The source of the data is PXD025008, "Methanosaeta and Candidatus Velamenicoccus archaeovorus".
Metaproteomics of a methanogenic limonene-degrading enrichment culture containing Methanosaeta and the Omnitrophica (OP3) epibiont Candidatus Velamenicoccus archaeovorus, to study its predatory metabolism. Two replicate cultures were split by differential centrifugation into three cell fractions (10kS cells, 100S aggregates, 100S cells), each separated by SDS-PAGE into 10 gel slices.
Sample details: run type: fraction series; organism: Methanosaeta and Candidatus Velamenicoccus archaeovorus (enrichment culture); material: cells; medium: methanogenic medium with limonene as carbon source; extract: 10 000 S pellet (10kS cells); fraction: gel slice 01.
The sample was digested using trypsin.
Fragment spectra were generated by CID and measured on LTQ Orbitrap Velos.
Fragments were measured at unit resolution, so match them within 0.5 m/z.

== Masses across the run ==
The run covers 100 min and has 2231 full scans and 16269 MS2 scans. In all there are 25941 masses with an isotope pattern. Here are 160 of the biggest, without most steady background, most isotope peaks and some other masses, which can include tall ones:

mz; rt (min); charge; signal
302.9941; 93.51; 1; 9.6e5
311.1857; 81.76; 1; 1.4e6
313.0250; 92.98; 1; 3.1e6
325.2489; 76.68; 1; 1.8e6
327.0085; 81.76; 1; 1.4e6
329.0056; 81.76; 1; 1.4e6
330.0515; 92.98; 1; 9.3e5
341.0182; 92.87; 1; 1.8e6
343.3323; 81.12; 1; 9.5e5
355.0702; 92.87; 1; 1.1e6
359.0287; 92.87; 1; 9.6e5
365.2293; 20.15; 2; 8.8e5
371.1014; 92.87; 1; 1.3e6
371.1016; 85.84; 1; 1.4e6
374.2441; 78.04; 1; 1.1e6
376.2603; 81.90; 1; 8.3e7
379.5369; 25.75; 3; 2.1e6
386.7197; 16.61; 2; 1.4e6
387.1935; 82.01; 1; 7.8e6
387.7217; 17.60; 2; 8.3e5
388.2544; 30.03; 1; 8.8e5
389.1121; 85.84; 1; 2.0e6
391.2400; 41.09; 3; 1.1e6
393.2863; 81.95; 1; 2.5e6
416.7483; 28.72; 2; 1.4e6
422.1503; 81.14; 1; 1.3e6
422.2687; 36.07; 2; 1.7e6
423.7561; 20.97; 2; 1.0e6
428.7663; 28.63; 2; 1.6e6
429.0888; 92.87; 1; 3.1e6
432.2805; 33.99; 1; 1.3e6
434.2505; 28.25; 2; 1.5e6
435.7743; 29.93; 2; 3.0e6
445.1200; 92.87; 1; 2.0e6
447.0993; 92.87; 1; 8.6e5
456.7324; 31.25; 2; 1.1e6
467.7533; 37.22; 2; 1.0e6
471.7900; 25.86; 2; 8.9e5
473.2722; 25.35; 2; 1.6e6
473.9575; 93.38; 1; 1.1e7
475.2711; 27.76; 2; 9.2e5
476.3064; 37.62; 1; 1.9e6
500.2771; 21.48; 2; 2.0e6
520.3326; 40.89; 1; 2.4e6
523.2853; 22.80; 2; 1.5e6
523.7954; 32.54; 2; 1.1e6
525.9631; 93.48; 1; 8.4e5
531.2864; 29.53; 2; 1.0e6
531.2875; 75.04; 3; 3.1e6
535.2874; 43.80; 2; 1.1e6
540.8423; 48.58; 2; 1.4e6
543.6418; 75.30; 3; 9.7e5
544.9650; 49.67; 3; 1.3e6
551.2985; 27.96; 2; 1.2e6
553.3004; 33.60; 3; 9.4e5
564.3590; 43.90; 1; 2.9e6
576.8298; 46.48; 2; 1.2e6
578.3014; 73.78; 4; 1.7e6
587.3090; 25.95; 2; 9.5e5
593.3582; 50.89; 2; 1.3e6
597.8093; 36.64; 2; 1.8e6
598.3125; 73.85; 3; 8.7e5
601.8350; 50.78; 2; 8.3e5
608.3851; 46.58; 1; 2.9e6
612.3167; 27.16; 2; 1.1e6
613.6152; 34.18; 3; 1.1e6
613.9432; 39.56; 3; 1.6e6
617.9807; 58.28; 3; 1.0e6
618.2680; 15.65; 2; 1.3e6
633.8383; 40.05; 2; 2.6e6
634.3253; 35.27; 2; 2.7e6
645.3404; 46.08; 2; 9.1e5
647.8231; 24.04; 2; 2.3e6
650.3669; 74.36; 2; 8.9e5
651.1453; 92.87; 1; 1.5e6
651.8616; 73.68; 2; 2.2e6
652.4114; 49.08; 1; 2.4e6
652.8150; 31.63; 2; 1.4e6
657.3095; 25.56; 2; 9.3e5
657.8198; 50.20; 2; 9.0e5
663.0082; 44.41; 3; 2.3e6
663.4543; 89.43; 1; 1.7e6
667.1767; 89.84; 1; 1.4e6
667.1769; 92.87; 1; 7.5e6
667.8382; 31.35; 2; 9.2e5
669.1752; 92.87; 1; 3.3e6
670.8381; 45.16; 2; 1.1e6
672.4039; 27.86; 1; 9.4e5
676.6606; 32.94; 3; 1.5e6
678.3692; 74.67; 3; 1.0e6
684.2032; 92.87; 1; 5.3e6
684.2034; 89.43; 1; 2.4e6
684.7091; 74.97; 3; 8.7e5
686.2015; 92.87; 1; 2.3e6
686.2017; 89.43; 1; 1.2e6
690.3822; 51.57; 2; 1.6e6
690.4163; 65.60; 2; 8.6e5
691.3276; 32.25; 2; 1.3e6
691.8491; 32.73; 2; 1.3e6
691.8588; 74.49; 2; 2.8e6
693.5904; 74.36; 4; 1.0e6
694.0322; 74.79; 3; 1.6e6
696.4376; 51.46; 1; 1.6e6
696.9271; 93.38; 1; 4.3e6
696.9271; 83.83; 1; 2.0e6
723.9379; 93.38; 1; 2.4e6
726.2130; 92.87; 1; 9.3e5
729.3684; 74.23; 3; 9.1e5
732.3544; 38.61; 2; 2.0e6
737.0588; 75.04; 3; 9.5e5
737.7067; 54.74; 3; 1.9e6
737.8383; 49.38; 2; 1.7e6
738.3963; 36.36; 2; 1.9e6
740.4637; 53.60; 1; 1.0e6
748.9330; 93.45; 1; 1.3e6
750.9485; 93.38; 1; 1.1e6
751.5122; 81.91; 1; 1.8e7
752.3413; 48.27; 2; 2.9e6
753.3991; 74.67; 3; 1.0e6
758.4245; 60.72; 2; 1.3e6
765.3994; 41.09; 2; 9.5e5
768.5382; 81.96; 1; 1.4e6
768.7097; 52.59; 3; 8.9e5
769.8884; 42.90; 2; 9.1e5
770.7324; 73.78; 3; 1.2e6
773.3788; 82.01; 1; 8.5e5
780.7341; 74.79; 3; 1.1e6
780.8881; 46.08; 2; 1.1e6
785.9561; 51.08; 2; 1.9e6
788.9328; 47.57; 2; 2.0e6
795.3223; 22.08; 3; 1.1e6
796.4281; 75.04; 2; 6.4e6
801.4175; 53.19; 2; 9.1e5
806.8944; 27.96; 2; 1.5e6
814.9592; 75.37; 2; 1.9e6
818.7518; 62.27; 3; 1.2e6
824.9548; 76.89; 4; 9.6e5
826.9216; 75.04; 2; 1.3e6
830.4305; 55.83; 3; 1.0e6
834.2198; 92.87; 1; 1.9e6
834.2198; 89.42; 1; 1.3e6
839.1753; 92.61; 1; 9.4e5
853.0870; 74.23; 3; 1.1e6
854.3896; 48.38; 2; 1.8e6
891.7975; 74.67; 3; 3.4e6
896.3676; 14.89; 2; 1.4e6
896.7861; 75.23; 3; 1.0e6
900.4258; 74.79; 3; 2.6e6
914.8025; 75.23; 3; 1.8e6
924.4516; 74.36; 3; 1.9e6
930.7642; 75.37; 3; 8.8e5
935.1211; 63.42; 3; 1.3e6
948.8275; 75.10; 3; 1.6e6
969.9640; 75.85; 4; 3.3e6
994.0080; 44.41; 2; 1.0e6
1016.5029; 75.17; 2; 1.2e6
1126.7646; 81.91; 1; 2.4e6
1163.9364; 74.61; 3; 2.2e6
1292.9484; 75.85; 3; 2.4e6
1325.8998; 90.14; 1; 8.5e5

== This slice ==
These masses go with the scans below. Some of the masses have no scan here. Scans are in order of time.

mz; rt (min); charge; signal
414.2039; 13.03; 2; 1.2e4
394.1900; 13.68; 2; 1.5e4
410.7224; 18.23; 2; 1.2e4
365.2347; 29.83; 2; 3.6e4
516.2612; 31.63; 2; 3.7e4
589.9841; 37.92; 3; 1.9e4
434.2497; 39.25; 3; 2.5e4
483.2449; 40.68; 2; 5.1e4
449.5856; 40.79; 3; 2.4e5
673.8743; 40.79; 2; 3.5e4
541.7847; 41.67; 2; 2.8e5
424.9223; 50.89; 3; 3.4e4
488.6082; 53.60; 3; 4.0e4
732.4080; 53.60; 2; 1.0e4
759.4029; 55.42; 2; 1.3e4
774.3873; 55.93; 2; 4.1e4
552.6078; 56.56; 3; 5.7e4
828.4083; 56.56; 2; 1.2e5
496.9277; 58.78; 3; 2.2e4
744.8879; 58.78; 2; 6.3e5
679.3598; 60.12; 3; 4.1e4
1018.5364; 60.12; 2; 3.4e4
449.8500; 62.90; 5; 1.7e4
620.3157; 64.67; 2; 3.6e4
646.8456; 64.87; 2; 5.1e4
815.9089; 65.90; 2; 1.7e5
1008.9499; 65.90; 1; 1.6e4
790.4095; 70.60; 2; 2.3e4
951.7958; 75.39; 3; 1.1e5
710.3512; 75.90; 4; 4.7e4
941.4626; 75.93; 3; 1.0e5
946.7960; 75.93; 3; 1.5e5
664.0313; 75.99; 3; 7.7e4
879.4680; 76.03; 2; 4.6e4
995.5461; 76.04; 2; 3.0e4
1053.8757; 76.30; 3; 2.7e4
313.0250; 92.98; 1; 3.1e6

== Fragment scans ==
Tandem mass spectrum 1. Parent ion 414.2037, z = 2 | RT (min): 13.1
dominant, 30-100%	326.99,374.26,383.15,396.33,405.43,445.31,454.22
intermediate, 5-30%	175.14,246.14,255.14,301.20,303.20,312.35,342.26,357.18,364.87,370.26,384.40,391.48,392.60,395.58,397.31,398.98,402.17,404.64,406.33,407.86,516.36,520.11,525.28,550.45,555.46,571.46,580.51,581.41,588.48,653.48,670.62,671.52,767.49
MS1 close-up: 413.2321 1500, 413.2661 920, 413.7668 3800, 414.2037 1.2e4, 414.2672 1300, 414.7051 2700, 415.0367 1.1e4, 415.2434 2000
Best hit: unassigned

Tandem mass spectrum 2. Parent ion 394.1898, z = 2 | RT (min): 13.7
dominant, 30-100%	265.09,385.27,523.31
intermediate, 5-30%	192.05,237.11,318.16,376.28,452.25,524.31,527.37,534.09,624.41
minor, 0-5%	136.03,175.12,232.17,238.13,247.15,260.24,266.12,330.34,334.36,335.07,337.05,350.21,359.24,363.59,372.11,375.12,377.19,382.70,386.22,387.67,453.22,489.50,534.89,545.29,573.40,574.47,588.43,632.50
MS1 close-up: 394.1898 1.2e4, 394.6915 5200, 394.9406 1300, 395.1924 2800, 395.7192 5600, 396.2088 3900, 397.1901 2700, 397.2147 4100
Best hit: YTAGYGR
How sure: highly likely
Ions assigned: 175.12 y1; 232.17 y2; 237.11 a2; 247.15 b2-H2O; 265.09 b2; 318.16 b3-H2O; 375.12 b4-H2O; 385.27 precursor-H2O++; 452.25 y4; 453.22 y4 13C; 523.31 y5; 524.31 y5 13C; 624.41 y6

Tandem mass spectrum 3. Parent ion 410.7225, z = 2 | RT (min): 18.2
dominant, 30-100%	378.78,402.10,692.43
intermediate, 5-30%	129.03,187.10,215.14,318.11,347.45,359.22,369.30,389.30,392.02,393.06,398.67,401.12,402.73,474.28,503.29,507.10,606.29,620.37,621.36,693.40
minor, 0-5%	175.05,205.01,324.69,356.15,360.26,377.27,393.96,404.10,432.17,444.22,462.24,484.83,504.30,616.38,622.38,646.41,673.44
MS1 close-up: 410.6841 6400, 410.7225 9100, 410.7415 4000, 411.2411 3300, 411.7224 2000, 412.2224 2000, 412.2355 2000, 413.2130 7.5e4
Best hit: M(+15.99)GINTLR
How sure: highly likely
Ions assigned: 175.05 y1; 187.10 b2-H2O; 205.01 b2; 318.11 b3; 389.30 y3; 402.10 precursor-H2O++; 432.17 b4; 503.29 y4; 504.30 y4 13C; 616.38 y5; 646.41 b6; 673.44 y6

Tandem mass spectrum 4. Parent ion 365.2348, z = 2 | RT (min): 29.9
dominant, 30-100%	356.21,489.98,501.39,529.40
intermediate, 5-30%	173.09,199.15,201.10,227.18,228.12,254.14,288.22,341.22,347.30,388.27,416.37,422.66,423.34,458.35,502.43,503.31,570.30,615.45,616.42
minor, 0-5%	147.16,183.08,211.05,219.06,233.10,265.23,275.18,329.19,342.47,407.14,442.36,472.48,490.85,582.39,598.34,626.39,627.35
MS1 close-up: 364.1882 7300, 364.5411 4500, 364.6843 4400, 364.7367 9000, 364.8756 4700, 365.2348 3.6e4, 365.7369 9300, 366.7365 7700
Best hit: TVAGILR
How sure: more likely than not
Other contenders: ISLAGLR (less likely)
Ions assigned under the best match: 173.09 a2; 183.08 b2-H2O; 201.10 b2; 254.14 b3-H2O; 265.23 y5++; 288.22 y2; 329.19 b4; 356.21 precursor-H2O++; 442.36 b5; 458.35 y4; 529.40 y5

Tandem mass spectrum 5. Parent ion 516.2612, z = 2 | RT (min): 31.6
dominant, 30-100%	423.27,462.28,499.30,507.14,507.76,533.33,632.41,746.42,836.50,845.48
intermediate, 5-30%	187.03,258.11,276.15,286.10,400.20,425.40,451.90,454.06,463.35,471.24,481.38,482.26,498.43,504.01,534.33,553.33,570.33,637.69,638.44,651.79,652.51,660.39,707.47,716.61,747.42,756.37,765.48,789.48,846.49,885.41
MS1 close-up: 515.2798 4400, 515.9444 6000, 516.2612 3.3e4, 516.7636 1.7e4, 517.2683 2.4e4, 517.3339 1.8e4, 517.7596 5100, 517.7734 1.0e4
Best hit: GEVNVAWEK
How sure: almost certain
Ions assigned: 187.03 b2; 276.15 y2; 286.10 b3; 400.20 b4; 423.27 y7++; 462.28 y3; 463.35 y3 13C; 471.24 a5; 482.26 b5-NH3; 499.30 b5; 507.14 precursor-H2O++; 533.33 y4; 534.33 y4 13C; 553.33 b6-NH3; 570.33 b6; 632.41 y5; 746.42 y6; 747.42 y6 13C; 756.37 b7; 845.48 y7; 846.49 y7 13C; 885.41 b8

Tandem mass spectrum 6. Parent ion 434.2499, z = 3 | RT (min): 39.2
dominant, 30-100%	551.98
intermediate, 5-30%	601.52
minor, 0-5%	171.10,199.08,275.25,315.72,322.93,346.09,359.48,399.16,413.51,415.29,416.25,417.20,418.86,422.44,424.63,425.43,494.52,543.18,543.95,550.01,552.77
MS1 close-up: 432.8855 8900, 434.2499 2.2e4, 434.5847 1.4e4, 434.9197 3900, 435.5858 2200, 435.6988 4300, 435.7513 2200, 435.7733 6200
Best hit: VVDEVELLEKK
How sure: almost certain
Ions assigned: 171.10 a2; 199.08 b2; 494.52 y8++; 551.98 y9++; 601.52 y10++

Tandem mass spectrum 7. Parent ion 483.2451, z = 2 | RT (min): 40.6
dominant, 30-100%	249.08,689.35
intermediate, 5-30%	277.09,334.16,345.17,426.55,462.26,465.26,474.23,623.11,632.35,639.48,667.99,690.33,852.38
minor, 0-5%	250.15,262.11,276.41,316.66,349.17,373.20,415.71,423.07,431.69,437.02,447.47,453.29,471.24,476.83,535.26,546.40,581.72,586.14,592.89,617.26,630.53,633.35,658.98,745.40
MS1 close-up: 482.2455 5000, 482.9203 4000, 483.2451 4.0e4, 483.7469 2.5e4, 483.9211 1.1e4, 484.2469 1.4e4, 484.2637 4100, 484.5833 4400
Best hit: LYGPWSSR
How sure: almost certain
Ions assigned: 249.08 a2; 262.11 y2; 277.09 b2; 316.66 y5++; 334.16 b3; 345.17 y6++; 349.17 y3; 474.23 precursor-H2O++; 617.26 b5; 632.35 y5; 633.35 y5 13C; 689.35 y6; 690.33 y6 13C; 852.38 y7

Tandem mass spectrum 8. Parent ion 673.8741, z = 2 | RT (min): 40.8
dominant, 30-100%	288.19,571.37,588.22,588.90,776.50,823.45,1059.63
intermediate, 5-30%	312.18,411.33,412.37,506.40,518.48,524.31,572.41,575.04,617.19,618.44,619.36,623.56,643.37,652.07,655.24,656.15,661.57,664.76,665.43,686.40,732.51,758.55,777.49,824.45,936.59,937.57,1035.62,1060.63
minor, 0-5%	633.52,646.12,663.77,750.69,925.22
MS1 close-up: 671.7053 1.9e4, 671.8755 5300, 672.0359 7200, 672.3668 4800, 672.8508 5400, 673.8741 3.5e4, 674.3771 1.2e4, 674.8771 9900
Best hit: TPLVLHDPADLR
How sure: almost certain
Ions assigned: 288.19 y2; 312.18 b3; 411.33 b4; 506.40 b5-H2O; 518.48 y9++; 524.31 b5; 571.37 y5; 572.41 y5 13C; 575.04 y10++; 623.56 y11++; 633.52 a6; 643.37 b6-H2O; 661.57 b6; 664.76 precursor-H2O++; 686.40 y6; 758.55 b7-H2O; 776.50 b7; 777.49 b7 13C; 823.45 y7; 824.45 y7 13C; 936.59 y8; 937.57 y8 13C; 1035.62 y9; 1059.63 b10; 1060.63 b10 13C

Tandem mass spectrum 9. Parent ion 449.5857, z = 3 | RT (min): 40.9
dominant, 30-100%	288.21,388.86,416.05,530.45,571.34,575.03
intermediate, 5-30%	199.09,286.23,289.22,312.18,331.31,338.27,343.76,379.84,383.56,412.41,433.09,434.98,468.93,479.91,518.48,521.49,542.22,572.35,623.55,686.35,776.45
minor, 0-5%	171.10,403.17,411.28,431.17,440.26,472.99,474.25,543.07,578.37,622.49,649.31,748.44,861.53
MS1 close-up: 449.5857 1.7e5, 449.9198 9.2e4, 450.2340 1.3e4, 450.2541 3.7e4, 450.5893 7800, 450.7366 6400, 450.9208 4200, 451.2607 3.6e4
Same neutral mass as scan 8, at another charge and at about the same time. The peaks in common include scan 8's b4, b7, y2, y5, y6, y9++, y10++ and y11++.
Best hit: TPLVLHDPADLR
How sure: almost certain
Ions assigned: 171.10 a2; 199.09 b2; 286.23 y5++; 288.21 y2; 312.18 b3; 331.31 b6++; 343.76 y6++; 379.84 b7-H2O++; 383.56 y10+++; 388.86 b7++; 411.28 b4; 412.41 y7++; 416.05 y11+++; 468.93 y8++; 472.99 b9++; 474.25 y4; 518.48 y9++; 521.49 b10-H2O++; 530.45 b10++; 571.34 y5; 572.35 y5 13C; 575.03 y10++; 623.55 y11++; 686.35 y6; 776.45 b7

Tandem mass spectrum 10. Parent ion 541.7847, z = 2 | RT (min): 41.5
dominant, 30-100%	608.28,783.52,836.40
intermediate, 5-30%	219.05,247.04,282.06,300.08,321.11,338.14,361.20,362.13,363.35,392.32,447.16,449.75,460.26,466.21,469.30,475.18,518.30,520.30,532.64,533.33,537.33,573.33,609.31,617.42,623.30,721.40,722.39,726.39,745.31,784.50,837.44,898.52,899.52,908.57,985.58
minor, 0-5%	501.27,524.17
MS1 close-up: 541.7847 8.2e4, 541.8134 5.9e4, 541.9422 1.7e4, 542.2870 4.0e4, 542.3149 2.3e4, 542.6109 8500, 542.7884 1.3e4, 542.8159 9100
Best hit: FVDLAAQYR
How sure: almost certain
Ions assigned: 219.05 a2; 247.04 b2; 321.11 y2-NH3; 338.14 y2; 361.20 y6++; 362.13 b3; 466.21 y3; 475.18 b4; 518.30 a5; 532.64 precursor-H2O++; 537.33 y4; 608.28 y5; 609.31 y5 13C; 617.42 b6; 721.40 y6; 745.31 b7; 836.40 y7; 837.44 y7 13C; 908.57 b8

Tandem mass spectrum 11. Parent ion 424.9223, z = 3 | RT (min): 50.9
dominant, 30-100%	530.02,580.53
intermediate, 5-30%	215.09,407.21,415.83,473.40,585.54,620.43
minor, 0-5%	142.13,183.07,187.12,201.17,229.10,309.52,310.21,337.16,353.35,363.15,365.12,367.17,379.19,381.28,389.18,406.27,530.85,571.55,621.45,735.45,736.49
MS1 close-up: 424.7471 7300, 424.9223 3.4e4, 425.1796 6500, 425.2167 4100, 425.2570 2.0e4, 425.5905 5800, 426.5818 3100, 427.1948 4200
Best hit: ITLDLVSLKDR
How sure: highly likely
Ions assigned: 187.12 a2; 215.09 b2; 407.21 y7-NH3++ or y7-H2O++; 415.83 y7++; 473.40 y8++; 530.02 y9++; 571.55 y10-H2O++; 580.53 y10++

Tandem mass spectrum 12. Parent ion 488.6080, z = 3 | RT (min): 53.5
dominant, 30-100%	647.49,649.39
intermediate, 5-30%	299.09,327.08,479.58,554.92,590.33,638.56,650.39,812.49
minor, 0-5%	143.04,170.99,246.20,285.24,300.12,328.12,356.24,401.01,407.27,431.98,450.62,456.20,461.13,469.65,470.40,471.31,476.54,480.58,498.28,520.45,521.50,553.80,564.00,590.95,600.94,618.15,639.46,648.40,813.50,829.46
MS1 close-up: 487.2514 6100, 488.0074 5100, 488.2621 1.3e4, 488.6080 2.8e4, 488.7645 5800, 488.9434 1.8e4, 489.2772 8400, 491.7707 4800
Best hit: GINAIYDKLTEVK
How sure: almost certain
Ions assigned: 469.65 b5; 476.54 y4; 554.92 y9++; 590.33 y10++; 638.56 y11-H2O++; 647.49 y11++

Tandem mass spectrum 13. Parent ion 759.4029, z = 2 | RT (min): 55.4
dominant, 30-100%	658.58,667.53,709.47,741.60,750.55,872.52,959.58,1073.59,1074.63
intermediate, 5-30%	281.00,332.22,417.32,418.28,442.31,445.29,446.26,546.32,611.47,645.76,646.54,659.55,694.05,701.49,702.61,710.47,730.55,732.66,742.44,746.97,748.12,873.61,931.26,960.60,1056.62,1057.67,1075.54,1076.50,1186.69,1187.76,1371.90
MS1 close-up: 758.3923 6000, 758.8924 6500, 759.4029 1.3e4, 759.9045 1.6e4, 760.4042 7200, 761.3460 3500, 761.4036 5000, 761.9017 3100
Best hit: LAFINSYYQTGLK
How sure: almost certain
Ions assigned: 332.22 b3; 417.32 a4; 418.28 y4; 445.29 b4; 546.32 y5; 658.58 y11-H2O++; 667.53 y11++; 694.05 y12-H2O++; 709.47 y6; 710.47 y6 13C; 750.55 precursor-H2O++; 872.52 y7; 873.61 y7 13C; 959.58 y8; 960.60 y8 13C; 1056.62 y9-NH3; 1057.67 y9-NH3 13C; 1073.59 y9; 1074.63 y9 13C; 1186.69 y10; 1187.76 y10 13C; 1371.90 b12

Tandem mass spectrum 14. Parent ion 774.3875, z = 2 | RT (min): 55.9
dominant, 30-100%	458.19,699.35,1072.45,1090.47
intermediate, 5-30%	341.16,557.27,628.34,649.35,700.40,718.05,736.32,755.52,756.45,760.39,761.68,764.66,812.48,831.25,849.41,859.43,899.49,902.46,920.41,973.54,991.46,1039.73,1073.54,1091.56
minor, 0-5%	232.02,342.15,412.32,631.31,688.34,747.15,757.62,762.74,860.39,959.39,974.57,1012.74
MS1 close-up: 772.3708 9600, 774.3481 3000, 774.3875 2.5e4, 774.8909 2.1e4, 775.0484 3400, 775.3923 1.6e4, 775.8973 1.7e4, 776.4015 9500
Best hit: SGFEDISIAAVPEGR
How sure: almost certain
Ions assigned: 232.02 y2; 341.16 y7-H2O++; 458.19 y4; 557.27 y5; 628.34 y6; 631.31 b6-H2O; 649.35 b6; 699.35 y7; 700.40 y7 13C; 736.32 b7; 812.48 y8; 849.41 b8; 899.49 y9; 902.46 b9-H2O; 920.41 b9; 973.54 b10-H2O; 974.57 b10-H2O 13C; 991.46 b10; 1072.45 b11-H2O; 1090.47 b11; 1091.56 b11 13C

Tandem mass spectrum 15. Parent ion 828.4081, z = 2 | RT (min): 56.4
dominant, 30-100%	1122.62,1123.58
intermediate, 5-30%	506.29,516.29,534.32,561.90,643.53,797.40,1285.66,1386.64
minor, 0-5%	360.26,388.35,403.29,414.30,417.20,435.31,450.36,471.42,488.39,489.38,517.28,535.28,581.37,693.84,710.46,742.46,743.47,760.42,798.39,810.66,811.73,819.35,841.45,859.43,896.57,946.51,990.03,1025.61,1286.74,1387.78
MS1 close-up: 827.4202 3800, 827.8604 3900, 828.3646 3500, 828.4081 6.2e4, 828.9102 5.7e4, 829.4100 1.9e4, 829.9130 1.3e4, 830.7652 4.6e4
Best hit: LGVTYPEVSEMQFR
How sure: almost certain
Ions assigned: 450.36 y3; 506.29 a5; 516.29 b5-H2O; 534.32 b5; 535.28 b5 13C; 561.90 y9++; 581.37 y4; 643.53 y10++; 710.46 y5; 742.46 b7-H2O; 760.42 b7; 797.40 y6; 798.39 y6 13C; 819.35 precursor-H2O++; 841.45 b8-H2O; 859.43 b8; 896.57 y7; 946.51 b9; 1122.62 y9; 1123.58 y9 13C; 1285.66 y10; 1286.74 y10 13C; 1386.64 y11; 1387.78 y11 13C

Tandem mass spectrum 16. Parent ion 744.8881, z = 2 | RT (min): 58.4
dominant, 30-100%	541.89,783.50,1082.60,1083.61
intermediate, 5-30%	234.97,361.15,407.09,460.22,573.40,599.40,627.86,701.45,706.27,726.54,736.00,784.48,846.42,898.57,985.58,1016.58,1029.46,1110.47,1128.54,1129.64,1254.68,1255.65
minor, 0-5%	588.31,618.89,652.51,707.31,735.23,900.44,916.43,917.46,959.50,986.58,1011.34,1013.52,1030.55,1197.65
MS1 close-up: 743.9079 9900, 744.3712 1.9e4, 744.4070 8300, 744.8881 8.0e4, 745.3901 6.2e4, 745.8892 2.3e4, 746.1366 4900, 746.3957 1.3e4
Best hit: SFGDPSDPLLVSVR
How sure: almost certain
Ions assigned: 234.97 b2; 361.15 y3; 407.09 b4; 460.22 y4; 541.89 y10++; 573.40 y5; 599.40 y11++; 618.89 y12-H2O++; 627.86 y12++; 701.45 y13++; 706.27 b7; 707.31 b7 13C; 736.00 precursor-H2O++; 783.50 y7; 784.48 y7 13C; 898.57 y8; 916.43 b9; 985.58 y9; 986.58 y9 13C; 1011.34 b10-H2O; 1029.46 b10; 1030.55 b10 13C; 1082.60 y10; 1083.61 y10 13C; 1110.47 b11-H2O; 1128.54 b11; 1129.64 b11 13C; 1254.68 y12; 1255.65 y12 13C

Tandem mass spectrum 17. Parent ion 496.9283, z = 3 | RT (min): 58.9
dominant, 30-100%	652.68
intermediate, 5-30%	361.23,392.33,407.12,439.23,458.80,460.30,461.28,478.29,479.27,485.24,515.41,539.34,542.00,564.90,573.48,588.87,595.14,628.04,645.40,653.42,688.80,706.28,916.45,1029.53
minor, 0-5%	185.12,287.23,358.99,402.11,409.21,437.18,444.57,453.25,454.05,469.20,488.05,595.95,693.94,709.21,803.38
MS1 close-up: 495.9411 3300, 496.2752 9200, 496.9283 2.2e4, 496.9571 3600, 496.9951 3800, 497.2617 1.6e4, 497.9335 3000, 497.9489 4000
The same neutral mass as scan 16, in a different charge state and at about the same time. Shared peaks include scan 16's b7, b9, b10, y3, y4, y5, y10++ and y12++.
Best hit: SFGDPSDPLLVSVR
How sure: almost certain
Ions assigned: 287.23 y5++; 361.23 y3; 392.33 y7++; 402.11 b8++; 407.12 b4; 458.80 b9++; 460.30 y4; 461.28 y4 13C; 515.41 b10++; 542.00 y10++; 564.90 b11++; 573.48 y5; 628.04 y12++; 706.28 b7; 803.38 b8; 916.45 b9; 1029.53 b10

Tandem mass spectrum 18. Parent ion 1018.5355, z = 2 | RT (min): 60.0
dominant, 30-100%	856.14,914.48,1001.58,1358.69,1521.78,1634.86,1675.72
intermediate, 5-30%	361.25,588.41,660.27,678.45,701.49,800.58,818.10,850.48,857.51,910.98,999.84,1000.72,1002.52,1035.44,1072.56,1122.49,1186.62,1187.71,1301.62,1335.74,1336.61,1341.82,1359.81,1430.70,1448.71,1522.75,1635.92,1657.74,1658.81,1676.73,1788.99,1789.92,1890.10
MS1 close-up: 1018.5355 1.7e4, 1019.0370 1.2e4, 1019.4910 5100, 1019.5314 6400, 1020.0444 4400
Best hit: GASSVLYGDNASGGVINIITK
How sure: almost certain
Ions assigned: 361.25 y3; 588.41 y5; 660.27 b7-H2O; 678.45 b7; 701.49 y6; 800.58 y7; 818.10 y16++; 850.48 b9; 857.51 y8; 910.98 y18++; 914.48 y9; 1001.58 y10; 1002.52 y10 13C; 1035.44 b11; 1072.56 y11; 1122.49 b12; 1186.62 y12; 1187.71 y12 13C; 1301.62 y13; 1335.74 b15; 1336.61 b15 13C; 1358.69 y14; 1359.81 y14 13C; 1430.70 b16-H2O; 1448.71 b16; 1521.78 y15; 1522.75 y15 13C; 1634.86 y16; 1635.92 y16 13C; 1657.74 b18-H2O; 1658.81 b18-NH3; 1675.72 b18; 1676.73 b18 13C; 1788.99 b19; 1789.92 b19 13C; 1890.10 b20 or y19-H2O

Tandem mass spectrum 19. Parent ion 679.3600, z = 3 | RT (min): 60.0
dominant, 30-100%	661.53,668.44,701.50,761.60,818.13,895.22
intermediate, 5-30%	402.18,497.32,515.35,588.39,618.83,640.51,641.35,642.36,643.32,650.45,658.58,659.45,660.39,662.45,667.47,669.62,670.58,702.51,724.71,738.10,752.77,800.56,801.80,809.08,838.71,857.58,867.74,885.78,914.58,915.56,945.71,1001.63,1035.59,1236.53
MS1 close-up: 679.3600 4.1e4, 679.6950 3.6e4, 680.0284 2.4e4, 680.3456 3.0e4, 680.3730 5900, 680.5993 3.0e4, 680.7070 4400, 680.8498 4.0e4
The same neutral mass as scan 18, at another charge and at about the same time. The peaks in common include scan 18's b11, y5, y6, y7, y8, y9, y10 and y16++.
Best hit: GASSVLYGDNASGGVINIITK
How sure: highly likely
Ions assigned: 402.18 b5; 497.32 b6-H2O; 515.35 b6; 588.39 y5; 618.83 b14++; 642.36 y13-H2O++; 650.45 a7; 659.45 b15-H2O++; 660.39 b7-H2O; 668.44 b15++; 701.50 y6; 702.51 y6 13C; 761.60 y15++; 800.56 y7; 809.08 y16-H2O++; 818.13 y16++; 838.71 b18++; 857.58 y8; 867.74 y17++; 895.22 b19++; 914.58 y9; 915.56 y9 13C; 945.71 b20++ or y19-H2O++; 1001.63 y10; 1035.59 b11; 1236.53 b14

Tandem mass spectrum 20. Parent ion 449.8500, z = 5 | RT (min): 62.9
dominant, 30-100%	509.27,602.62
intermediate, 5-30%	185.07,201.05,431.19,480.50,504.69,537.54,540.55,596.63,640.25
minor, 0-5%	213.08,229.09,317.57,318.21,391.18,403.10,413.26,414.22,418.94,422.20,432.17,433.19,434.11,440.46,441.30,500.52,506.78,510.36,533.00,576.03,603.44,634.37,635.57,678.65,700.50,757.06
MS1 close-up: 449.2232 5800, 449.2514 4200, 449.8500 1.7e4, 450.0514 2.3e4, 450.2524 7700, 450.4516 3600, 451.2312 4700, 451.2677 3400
Best hit: VIDIWTHTTDKVSDLVFKK
How sure: highly likely
Ions assigned: 185.07 a2; 213.08 b2; 422.20 y3; 506.78 y13+++; 602.62 y15+++

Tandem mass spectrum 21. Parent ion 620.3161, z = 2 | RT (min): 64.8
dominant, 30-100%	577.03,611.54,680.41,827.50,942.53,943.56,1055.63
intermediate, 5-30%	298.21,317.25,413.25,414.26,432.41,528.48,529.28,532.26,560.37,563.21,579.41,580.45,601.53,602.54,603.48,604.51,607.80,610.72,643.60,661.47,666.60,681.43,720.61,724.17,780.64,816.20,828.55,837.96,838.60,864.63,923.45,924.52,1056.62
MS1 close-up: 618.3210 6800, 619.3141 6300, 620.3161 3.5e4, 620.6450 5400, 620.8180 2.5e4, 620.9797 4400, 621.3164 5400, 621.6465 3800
Best hit: SPIDFTFDGLK
How sure: almost certain
Ions assigned: 298.21 b3; 317.25 y3; 413.25 b4; 432.41 y4; 528.48 y9++; 532.26 a5; 560.37 b5; 577.03 y10++; 579.41 y5; 580.45 y5 13C; 611.54 precursor-H2O++; 661.47 b6; 680.41 y6; 681.43 y6 13C; 827.50 y7; 828.55 y7 13C; 923.45 b8; 942.53 y8; 943.56 y8 13C; 1055.63 y9; 1056.62 y9 13C

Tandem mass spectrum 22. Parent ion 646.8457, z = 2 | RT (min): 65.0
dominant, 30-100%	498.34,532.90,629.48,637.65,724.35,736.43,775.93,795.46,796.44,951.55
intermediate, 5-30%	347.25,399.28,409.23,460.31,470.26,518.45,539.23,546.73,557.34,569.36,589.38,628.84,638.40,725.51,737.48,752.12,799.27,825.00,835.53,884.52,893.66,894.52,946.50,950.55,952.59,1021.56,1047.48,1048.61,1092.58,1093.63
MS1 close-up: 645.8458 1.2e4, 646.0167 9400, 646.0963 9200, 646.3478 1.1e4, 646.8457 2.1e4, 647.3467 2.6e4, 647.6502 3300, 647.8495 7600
Best hit: SLAADVFELTAR
How sure: almost certain
Ions assigned: 347.25 y3; 460.31 y4; 539.23 b6-H2O; 546.73 y10++; 557.34 b6; 589.38 y5; 637.65 precursor-H2O++; 736.43 y6; 737.48 y6 13C; 835.53 y7; 946.50 b9; 950.55 y8; 1021.56 y9; 1047.48 b10; 1048.61 b10 13C; 1092.58 y10; 1093.63 y10 13C

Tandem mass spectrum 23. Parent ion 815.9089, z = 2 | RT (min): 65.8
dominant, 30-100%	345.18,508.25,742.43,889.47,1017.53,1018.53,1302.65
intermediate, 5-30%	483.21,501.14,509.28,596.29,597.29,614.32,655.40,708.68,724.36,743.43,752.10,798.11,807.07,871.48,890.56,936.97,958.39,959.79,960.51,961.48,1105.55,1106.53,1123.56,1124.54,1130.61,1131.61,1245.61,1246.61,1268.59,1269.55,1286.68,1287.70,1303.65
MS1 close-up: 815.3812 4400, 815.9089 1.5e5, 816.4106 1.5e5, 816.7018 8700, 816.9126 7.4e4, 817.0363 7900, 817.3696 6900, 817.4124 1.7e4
Best hit: AGSIGDIGAFSFYPTK
How sure: almost certain
Ions assigned: 345.18 y3; 483.21 b6-H2O; 501.14 b6; 508.25 y4; 596.29 b7-H2O; 614.32 b7; 655.40 y5; 708.68 y13++; 724.36 b9-H2O or y6-H2O; 742.43 y6 or b9; 752.10 y14++; 807.07 precursor-H2O++; 871.48 b10-H2O or y7-H2O; 889.47 y7 or b10; 958.39 b11-H2O; 960.51 y8; 961.48 y8 13C; 1017.53 y9; 1018.53 y9 13C; 1105.55 b12-H2O; 1123.56 b12; 1124.54 b12 13C; 1130.61 y10; 1131.61 y10 13C; 1245.61 y11; 1246.61 y11 13C; 1268.59 b13-H2O; 1269.55 b13-H2O 13C; 1286.68 b13; 1287.70 b13 13C; 1302.65 y12; 1303.65 y12 13C

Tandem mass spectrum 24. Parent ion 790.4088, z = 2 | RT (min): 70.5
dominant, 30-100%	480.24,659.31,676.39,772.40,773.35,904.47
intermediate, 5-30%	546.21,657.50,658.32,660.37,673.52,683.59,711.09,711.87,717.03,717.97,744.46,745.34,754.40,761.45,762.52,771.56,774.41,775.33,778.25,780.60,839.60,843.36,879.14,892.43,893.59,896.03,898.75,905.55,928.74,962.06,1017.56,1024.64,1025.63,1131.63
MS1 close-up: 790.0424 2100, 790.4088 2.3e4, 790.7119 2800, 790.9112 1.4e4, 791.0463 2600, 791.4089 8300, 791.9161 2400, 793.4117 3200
Best hit: DGYLNLIPVDYAAR
How sure: highly likely
Ions assigned: 480.24 y4; 546.21 b5-NH3; 658.32 b6-H2O; 659.31 b6-NH3; 660.37 b6-NH3 13C; 676.39 b6; 761.45 a7; 772.40 b7-NH3; 773.35 b7-NH3 13C; 904.47 y8; 905.55 y8 13C; 1017.56 y9; 1131.63 y10

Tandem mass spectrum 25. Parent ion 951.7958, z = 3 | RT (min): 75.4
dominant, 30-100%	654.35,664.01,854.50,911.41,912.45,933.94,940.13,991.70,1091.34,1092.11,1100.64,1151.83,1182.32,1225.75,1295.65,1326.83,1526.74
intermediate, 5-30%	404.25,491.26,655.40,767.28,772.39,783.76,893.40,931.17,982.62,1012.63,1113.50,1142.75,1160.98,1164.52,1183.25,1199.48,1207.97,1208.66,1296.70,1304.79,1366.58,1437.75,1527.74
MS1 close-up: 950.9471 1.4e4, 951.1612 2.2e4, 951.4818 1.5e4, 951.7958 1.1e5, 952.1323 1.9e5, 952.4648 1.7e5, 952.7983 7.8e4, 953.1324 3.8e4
Best hit: YGEAIATFESLIAAESSTTGSIYSGTAR
How sure: almost certain
Ions assigned: 404.25 y4; 491.26 y5; 654.35 y6; 655.40 y6 13C; 767.28 y7; 783.76 b15++; 854.50 y8; 893.40 y9-H2O or y18++; 911.41 y9; 912.45 y9 13C; 982.62 b9; 991.70 b20-H2O++; 1012.63 y10; 1100.64 b22++; 1113.50 y11; 1160.98 y23++; 1164.52 b11-H2O; 1182.32 b23++; 1225.75 b24++; 1295.65 b12; 1296.70 b12 13C; 1304.79 b26++; 1366.58 b13; 1437.75 b14

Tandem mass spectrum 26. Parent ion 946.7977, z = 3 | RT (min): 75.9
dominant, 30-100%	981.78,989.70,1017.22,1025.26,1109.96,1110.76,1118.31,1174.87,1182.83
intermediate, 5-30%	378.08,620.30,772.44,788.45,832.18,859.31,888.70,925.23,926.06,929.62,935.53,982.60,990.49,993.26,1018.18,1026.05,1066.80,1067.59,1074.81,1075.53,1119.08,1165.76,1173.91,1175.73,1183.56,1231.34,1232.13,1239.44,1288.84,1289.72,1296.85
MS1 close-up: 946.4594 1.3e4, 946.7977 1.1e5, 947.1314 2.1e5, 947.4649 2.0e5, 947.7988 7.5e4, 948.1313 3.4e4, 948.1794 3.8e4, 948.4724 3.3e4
Best hit: M(+15.99)DDLESVASDLSAVLGSVSPIKDMQSK
How sure: more likely than not
Other contenders: MDDLESVASDLSAVLGSVSPIKDM(+15.99)QSK (less likely)
Ions assigned under the best match: 378.08 b3; 620.30 b5; 788.45 b7-H2O; 859.31 b8-H2O; 981.78 y19++; 1017.22 y20++; 1066.80 y21++; 1109.96 y22++; 1165.76 y23-H2O++; 1173.91 b23++; 1174.87 y23++; 1231.34 y24++; 1239.44 b24++; 1288.84 y25++

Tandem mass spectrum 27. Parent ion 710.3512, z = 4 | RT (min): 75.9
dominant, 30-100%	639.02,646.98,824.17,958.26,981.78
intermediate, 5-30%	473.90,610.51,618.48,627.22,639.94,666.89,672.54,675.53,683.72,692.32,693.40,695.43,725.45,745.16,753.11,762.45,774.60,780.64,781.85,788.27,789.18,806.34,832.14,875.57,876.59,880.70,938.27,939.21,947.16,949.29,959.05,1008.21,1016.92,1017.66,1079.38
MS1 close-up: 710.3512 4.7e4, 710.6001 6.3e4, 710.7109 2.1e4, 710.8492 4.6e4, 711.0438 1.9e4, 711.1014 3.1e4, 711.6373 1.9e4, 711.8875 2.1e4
Best hit: M(+15.99)DDLESVASDLSAVLGSVSPIKDMQSK
How sure: highly likely
Ions assigned: 610.51 y11++; 639.02 y12++; 666.89 b13-H2O++; 695.43 y13++; 725.45 b14++; 745.16 y14++; 780.64 y15++; 788.27 b7-H2O; 789.18 b7-H2O 13C; 806.34 b7; 824.17 y16++; 880.70 y17++; 938.27 y18++ or b19-H2O++; 947.16 b19++; 981.78 y19++; 1016.92 y20++; 1079.38 b10

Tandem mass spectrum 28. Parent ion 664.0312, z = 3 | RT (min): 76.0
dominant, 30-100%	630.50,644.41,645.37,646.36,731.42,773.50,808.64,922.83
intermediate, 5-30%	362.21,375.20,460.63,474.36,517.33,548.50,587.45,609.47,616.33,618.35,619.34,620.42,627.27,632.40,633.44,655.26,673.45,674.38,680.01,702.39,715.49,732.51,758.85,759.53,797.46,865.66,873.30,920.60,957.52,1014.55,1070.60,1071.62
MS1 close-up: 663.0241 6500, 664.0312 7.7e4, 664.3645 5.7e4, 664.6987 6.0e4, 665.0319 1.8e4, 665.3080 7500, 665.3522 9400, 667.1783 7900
Best hit: LFELEVPEIFEGIVEVK
How sure: almost certain
Ions assigned: 362.21 a3; 375.20 y3; 474.36 y4; 517.33 y9++; 587.45 y5; 609.47 b10++; 630.50 y11++; 632.40 b5; 644.41 y6; 680.01 y12++; 702.39 b12++; 731.42 b6; 732.51 b6 13C; 758.85 b13++; 773.50 y7; 808.64 b14++; 865.66 y15++; 873.30 b15++; 920.60 y8; 922.83 b16++; 957.52 b8; 1070.60 b9; 1071.62 b9 13C

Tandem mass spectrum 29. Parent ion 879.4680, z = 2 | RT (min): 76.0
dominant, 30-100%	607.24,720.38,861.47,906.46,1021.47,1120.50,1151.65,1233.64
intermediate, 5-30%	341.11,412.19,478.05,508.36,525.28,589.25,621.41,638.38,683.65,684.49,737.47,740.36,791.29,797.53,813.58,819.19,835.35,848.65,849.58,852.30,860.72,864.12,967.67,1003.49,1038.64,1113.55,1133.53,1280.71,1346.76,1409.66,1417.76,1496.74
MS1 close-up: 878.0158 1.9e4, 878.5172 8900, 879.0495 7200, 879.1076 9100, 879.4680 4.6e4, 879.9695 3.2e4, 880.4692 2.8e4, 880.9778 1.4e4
Best hit: NLIAILVDDAIEESSR
How sure: almost certain
Ions assigned: 341.11 b3; 412.19 b4; 508.36 b5-NH3; 525.28 b5; 589.25 y5-H2O; 607.24 y5; 621.41 b6-NH3; 638.38 b6; 720.38 y6; 737.47 b7; 791.29 y7; 813.58 y15-H2O++; 906.46 y8; 967.67 b9; 1003.49 y9-H2O; 1021.47 y9; 1038.64 b10; 1120.50 y10; 1151.65 b11; 1233.64 y11; 1280.71 b12; 1346.76 y12; 1409.66 b13; 1417.76 y13; 1496.74 b14

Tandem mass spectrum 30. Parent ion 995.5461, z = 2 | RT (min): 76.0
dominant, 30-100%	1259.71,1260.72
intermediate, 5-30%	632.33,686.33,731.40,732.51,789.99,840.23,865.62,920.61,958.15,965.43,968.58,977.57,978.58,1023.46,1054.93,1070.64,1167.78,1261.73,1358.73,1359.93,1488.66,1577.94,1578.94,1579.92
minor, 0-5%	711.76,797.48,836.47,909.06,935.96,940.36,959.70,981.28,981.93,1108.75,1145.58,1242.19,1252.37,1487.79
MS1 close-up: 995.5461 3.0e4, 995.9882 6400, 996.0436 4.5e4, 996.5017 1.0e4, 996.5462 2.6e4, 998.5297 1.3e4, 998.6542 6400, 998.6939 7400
Same neutral mass as scan 28, in a different charge state and at about the same time. Shared peaks include that scan's b5, b6, b9, y8 and y15++.
Best hit: LFELEVPEIFEGIVEVK
How sure: highly likely
Ions assigned: 632.33 b5; 731.40 b6; 732.51 b6 13C; 865.62 y15++; 920.61 y8; 1070.64 b9; 1145.58 y10-NH3; 1259.71 y11; 1260.72 y11 13C; 1358.73 y12; 1359.93 y12 13C; 1487.79 y13

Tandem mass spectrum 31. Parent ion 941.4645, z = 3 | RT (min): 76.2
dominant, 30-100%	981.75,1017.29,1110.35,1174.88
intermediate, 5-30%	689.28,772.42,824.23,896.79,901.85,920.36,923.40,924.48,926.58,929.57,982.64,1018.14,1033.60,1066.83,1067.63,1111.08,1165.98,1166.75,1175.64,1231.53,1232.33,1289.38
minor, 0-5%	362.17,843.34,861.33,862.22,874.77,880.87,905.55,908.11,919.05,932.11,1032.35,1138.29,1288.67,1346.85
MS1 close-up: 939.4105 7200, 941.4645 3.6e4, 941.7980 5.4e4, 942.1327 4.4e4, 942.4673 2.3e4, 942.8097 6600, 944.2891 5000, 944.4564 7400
Compared with scan 27, this peptide measures about 16.00 Da lighter. The peaks in common include scan 27's y16++, y19++ and y20++.
Best hit: MDDLESVASDLSAVLGSVSPIKDMQSK
How sure: highly likely
Ions assigned: 824.23 y16++; 843.34 b8-H2O; 861.33 b8; 920.36 a9; 981.75 y19++; 1017.29 y20++; 1033.60 y9; 1066.83 y21++; 1110.35 y22++; 1174.88 y23++; 1231.53 y24++ or b24++; 1288.67 y25++

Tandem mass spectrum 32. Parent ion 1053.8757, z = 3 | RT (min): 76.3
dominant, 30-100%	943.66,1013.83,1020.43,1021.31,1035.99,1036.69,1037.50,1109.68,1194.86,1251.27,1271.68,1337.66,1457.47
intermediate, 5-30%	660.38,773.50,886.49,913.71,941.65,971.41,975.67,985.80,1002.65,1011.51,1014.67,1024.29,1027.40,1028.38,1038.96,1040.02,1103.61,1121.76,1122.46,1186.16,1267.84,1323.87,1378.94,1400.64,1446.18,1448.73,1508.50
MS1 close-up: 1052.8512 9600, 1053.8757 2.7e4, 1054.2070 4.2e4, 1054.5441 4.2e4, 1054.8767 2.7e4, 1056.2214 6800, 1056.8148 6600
Best hit: LSTSVGDEGGFAPNLQSNEEALGLIIDAITK
How sure: highly likely
Ions assigned: 660.38 b7 or y6; 773.50 y7; 886.49 y8; 943.66 y9; 1020.43 y19++; 1103.61 b12-H2O; 1121.76 b12; 1186.16 y23++; 1400.64 b28++

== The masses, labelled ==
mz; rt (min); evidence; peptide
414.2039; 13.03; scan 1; not assigned
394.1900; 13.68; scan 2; YTAGYGR
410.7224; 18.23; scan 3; M(+15.99)GINTLR
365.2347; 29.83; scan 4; TVAGILR (uncertain)
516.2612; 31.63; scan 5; GEVNVAWEK
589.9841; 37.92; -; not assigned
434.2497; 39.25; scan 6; VVDEVELLEKK
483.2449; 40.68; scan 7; LYGPWSSR
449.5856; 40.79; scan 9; TPLVLHDPADLR
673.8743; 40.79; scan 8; TPLVLHDPADLR
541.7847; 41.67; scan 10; FVDLAAQYR
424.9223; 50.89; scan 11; ITLDLVSLKDR
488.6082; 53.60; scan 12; GINAIYDKLTEVK
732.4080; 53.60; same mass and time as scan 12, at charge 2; GINAIYDKLTEVK
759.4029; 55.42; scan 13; LAFINSYYQTGLK
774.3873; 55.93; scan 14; SGFEDISIAAVPEGR
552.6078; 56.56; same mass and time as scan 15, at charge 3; LGVTYPEVSEMQFR
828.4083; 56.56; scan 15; LGVTYPEVSEMQFR
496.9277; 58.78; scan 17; SFGDPSDPLLVSVR
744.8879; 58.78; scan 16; SFGDPSDPLLVSVR
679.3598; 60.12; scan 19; GASSVLYGDNASGGVINIITK
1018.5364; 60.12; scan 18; GASSVLYGDNASGGVINIITK
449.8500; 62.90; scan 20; VIDIWTHTTDKVSDLVFKK
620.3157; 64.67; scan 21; SPIDFTFDGLK
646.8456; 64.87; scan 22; SLAADVFELTAR
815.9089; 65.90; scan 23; AGSIGDIGAFSFYPTK
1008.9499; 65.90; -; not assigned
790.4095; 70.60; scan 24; DGYLNLIPVDYAAR
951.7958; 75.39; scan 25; YGEAIATFESLIAAESSTTGSIYSGTAR
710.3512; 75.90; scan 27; M(+15.99)DDLESVASDLSAVLGSVSPIKDMQSK
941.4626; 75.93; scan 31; MDDLESVASDLSAVLGSVSPIKDMQSK
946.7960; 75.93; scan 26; M(+15.99)DDLESVASDLSAVLGSVSPIKDMQSK (site uncertain)
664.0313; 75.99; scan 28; LFELEVPEIFEGIVEVK
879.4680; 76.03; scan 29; NLIAILVDDAIEESSR
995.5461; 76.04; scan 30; LFELEVPEIFEGIVEVK
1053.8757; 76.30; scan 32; LSTSVGDEGGFAPNLQSNEEALGLIIDAITK
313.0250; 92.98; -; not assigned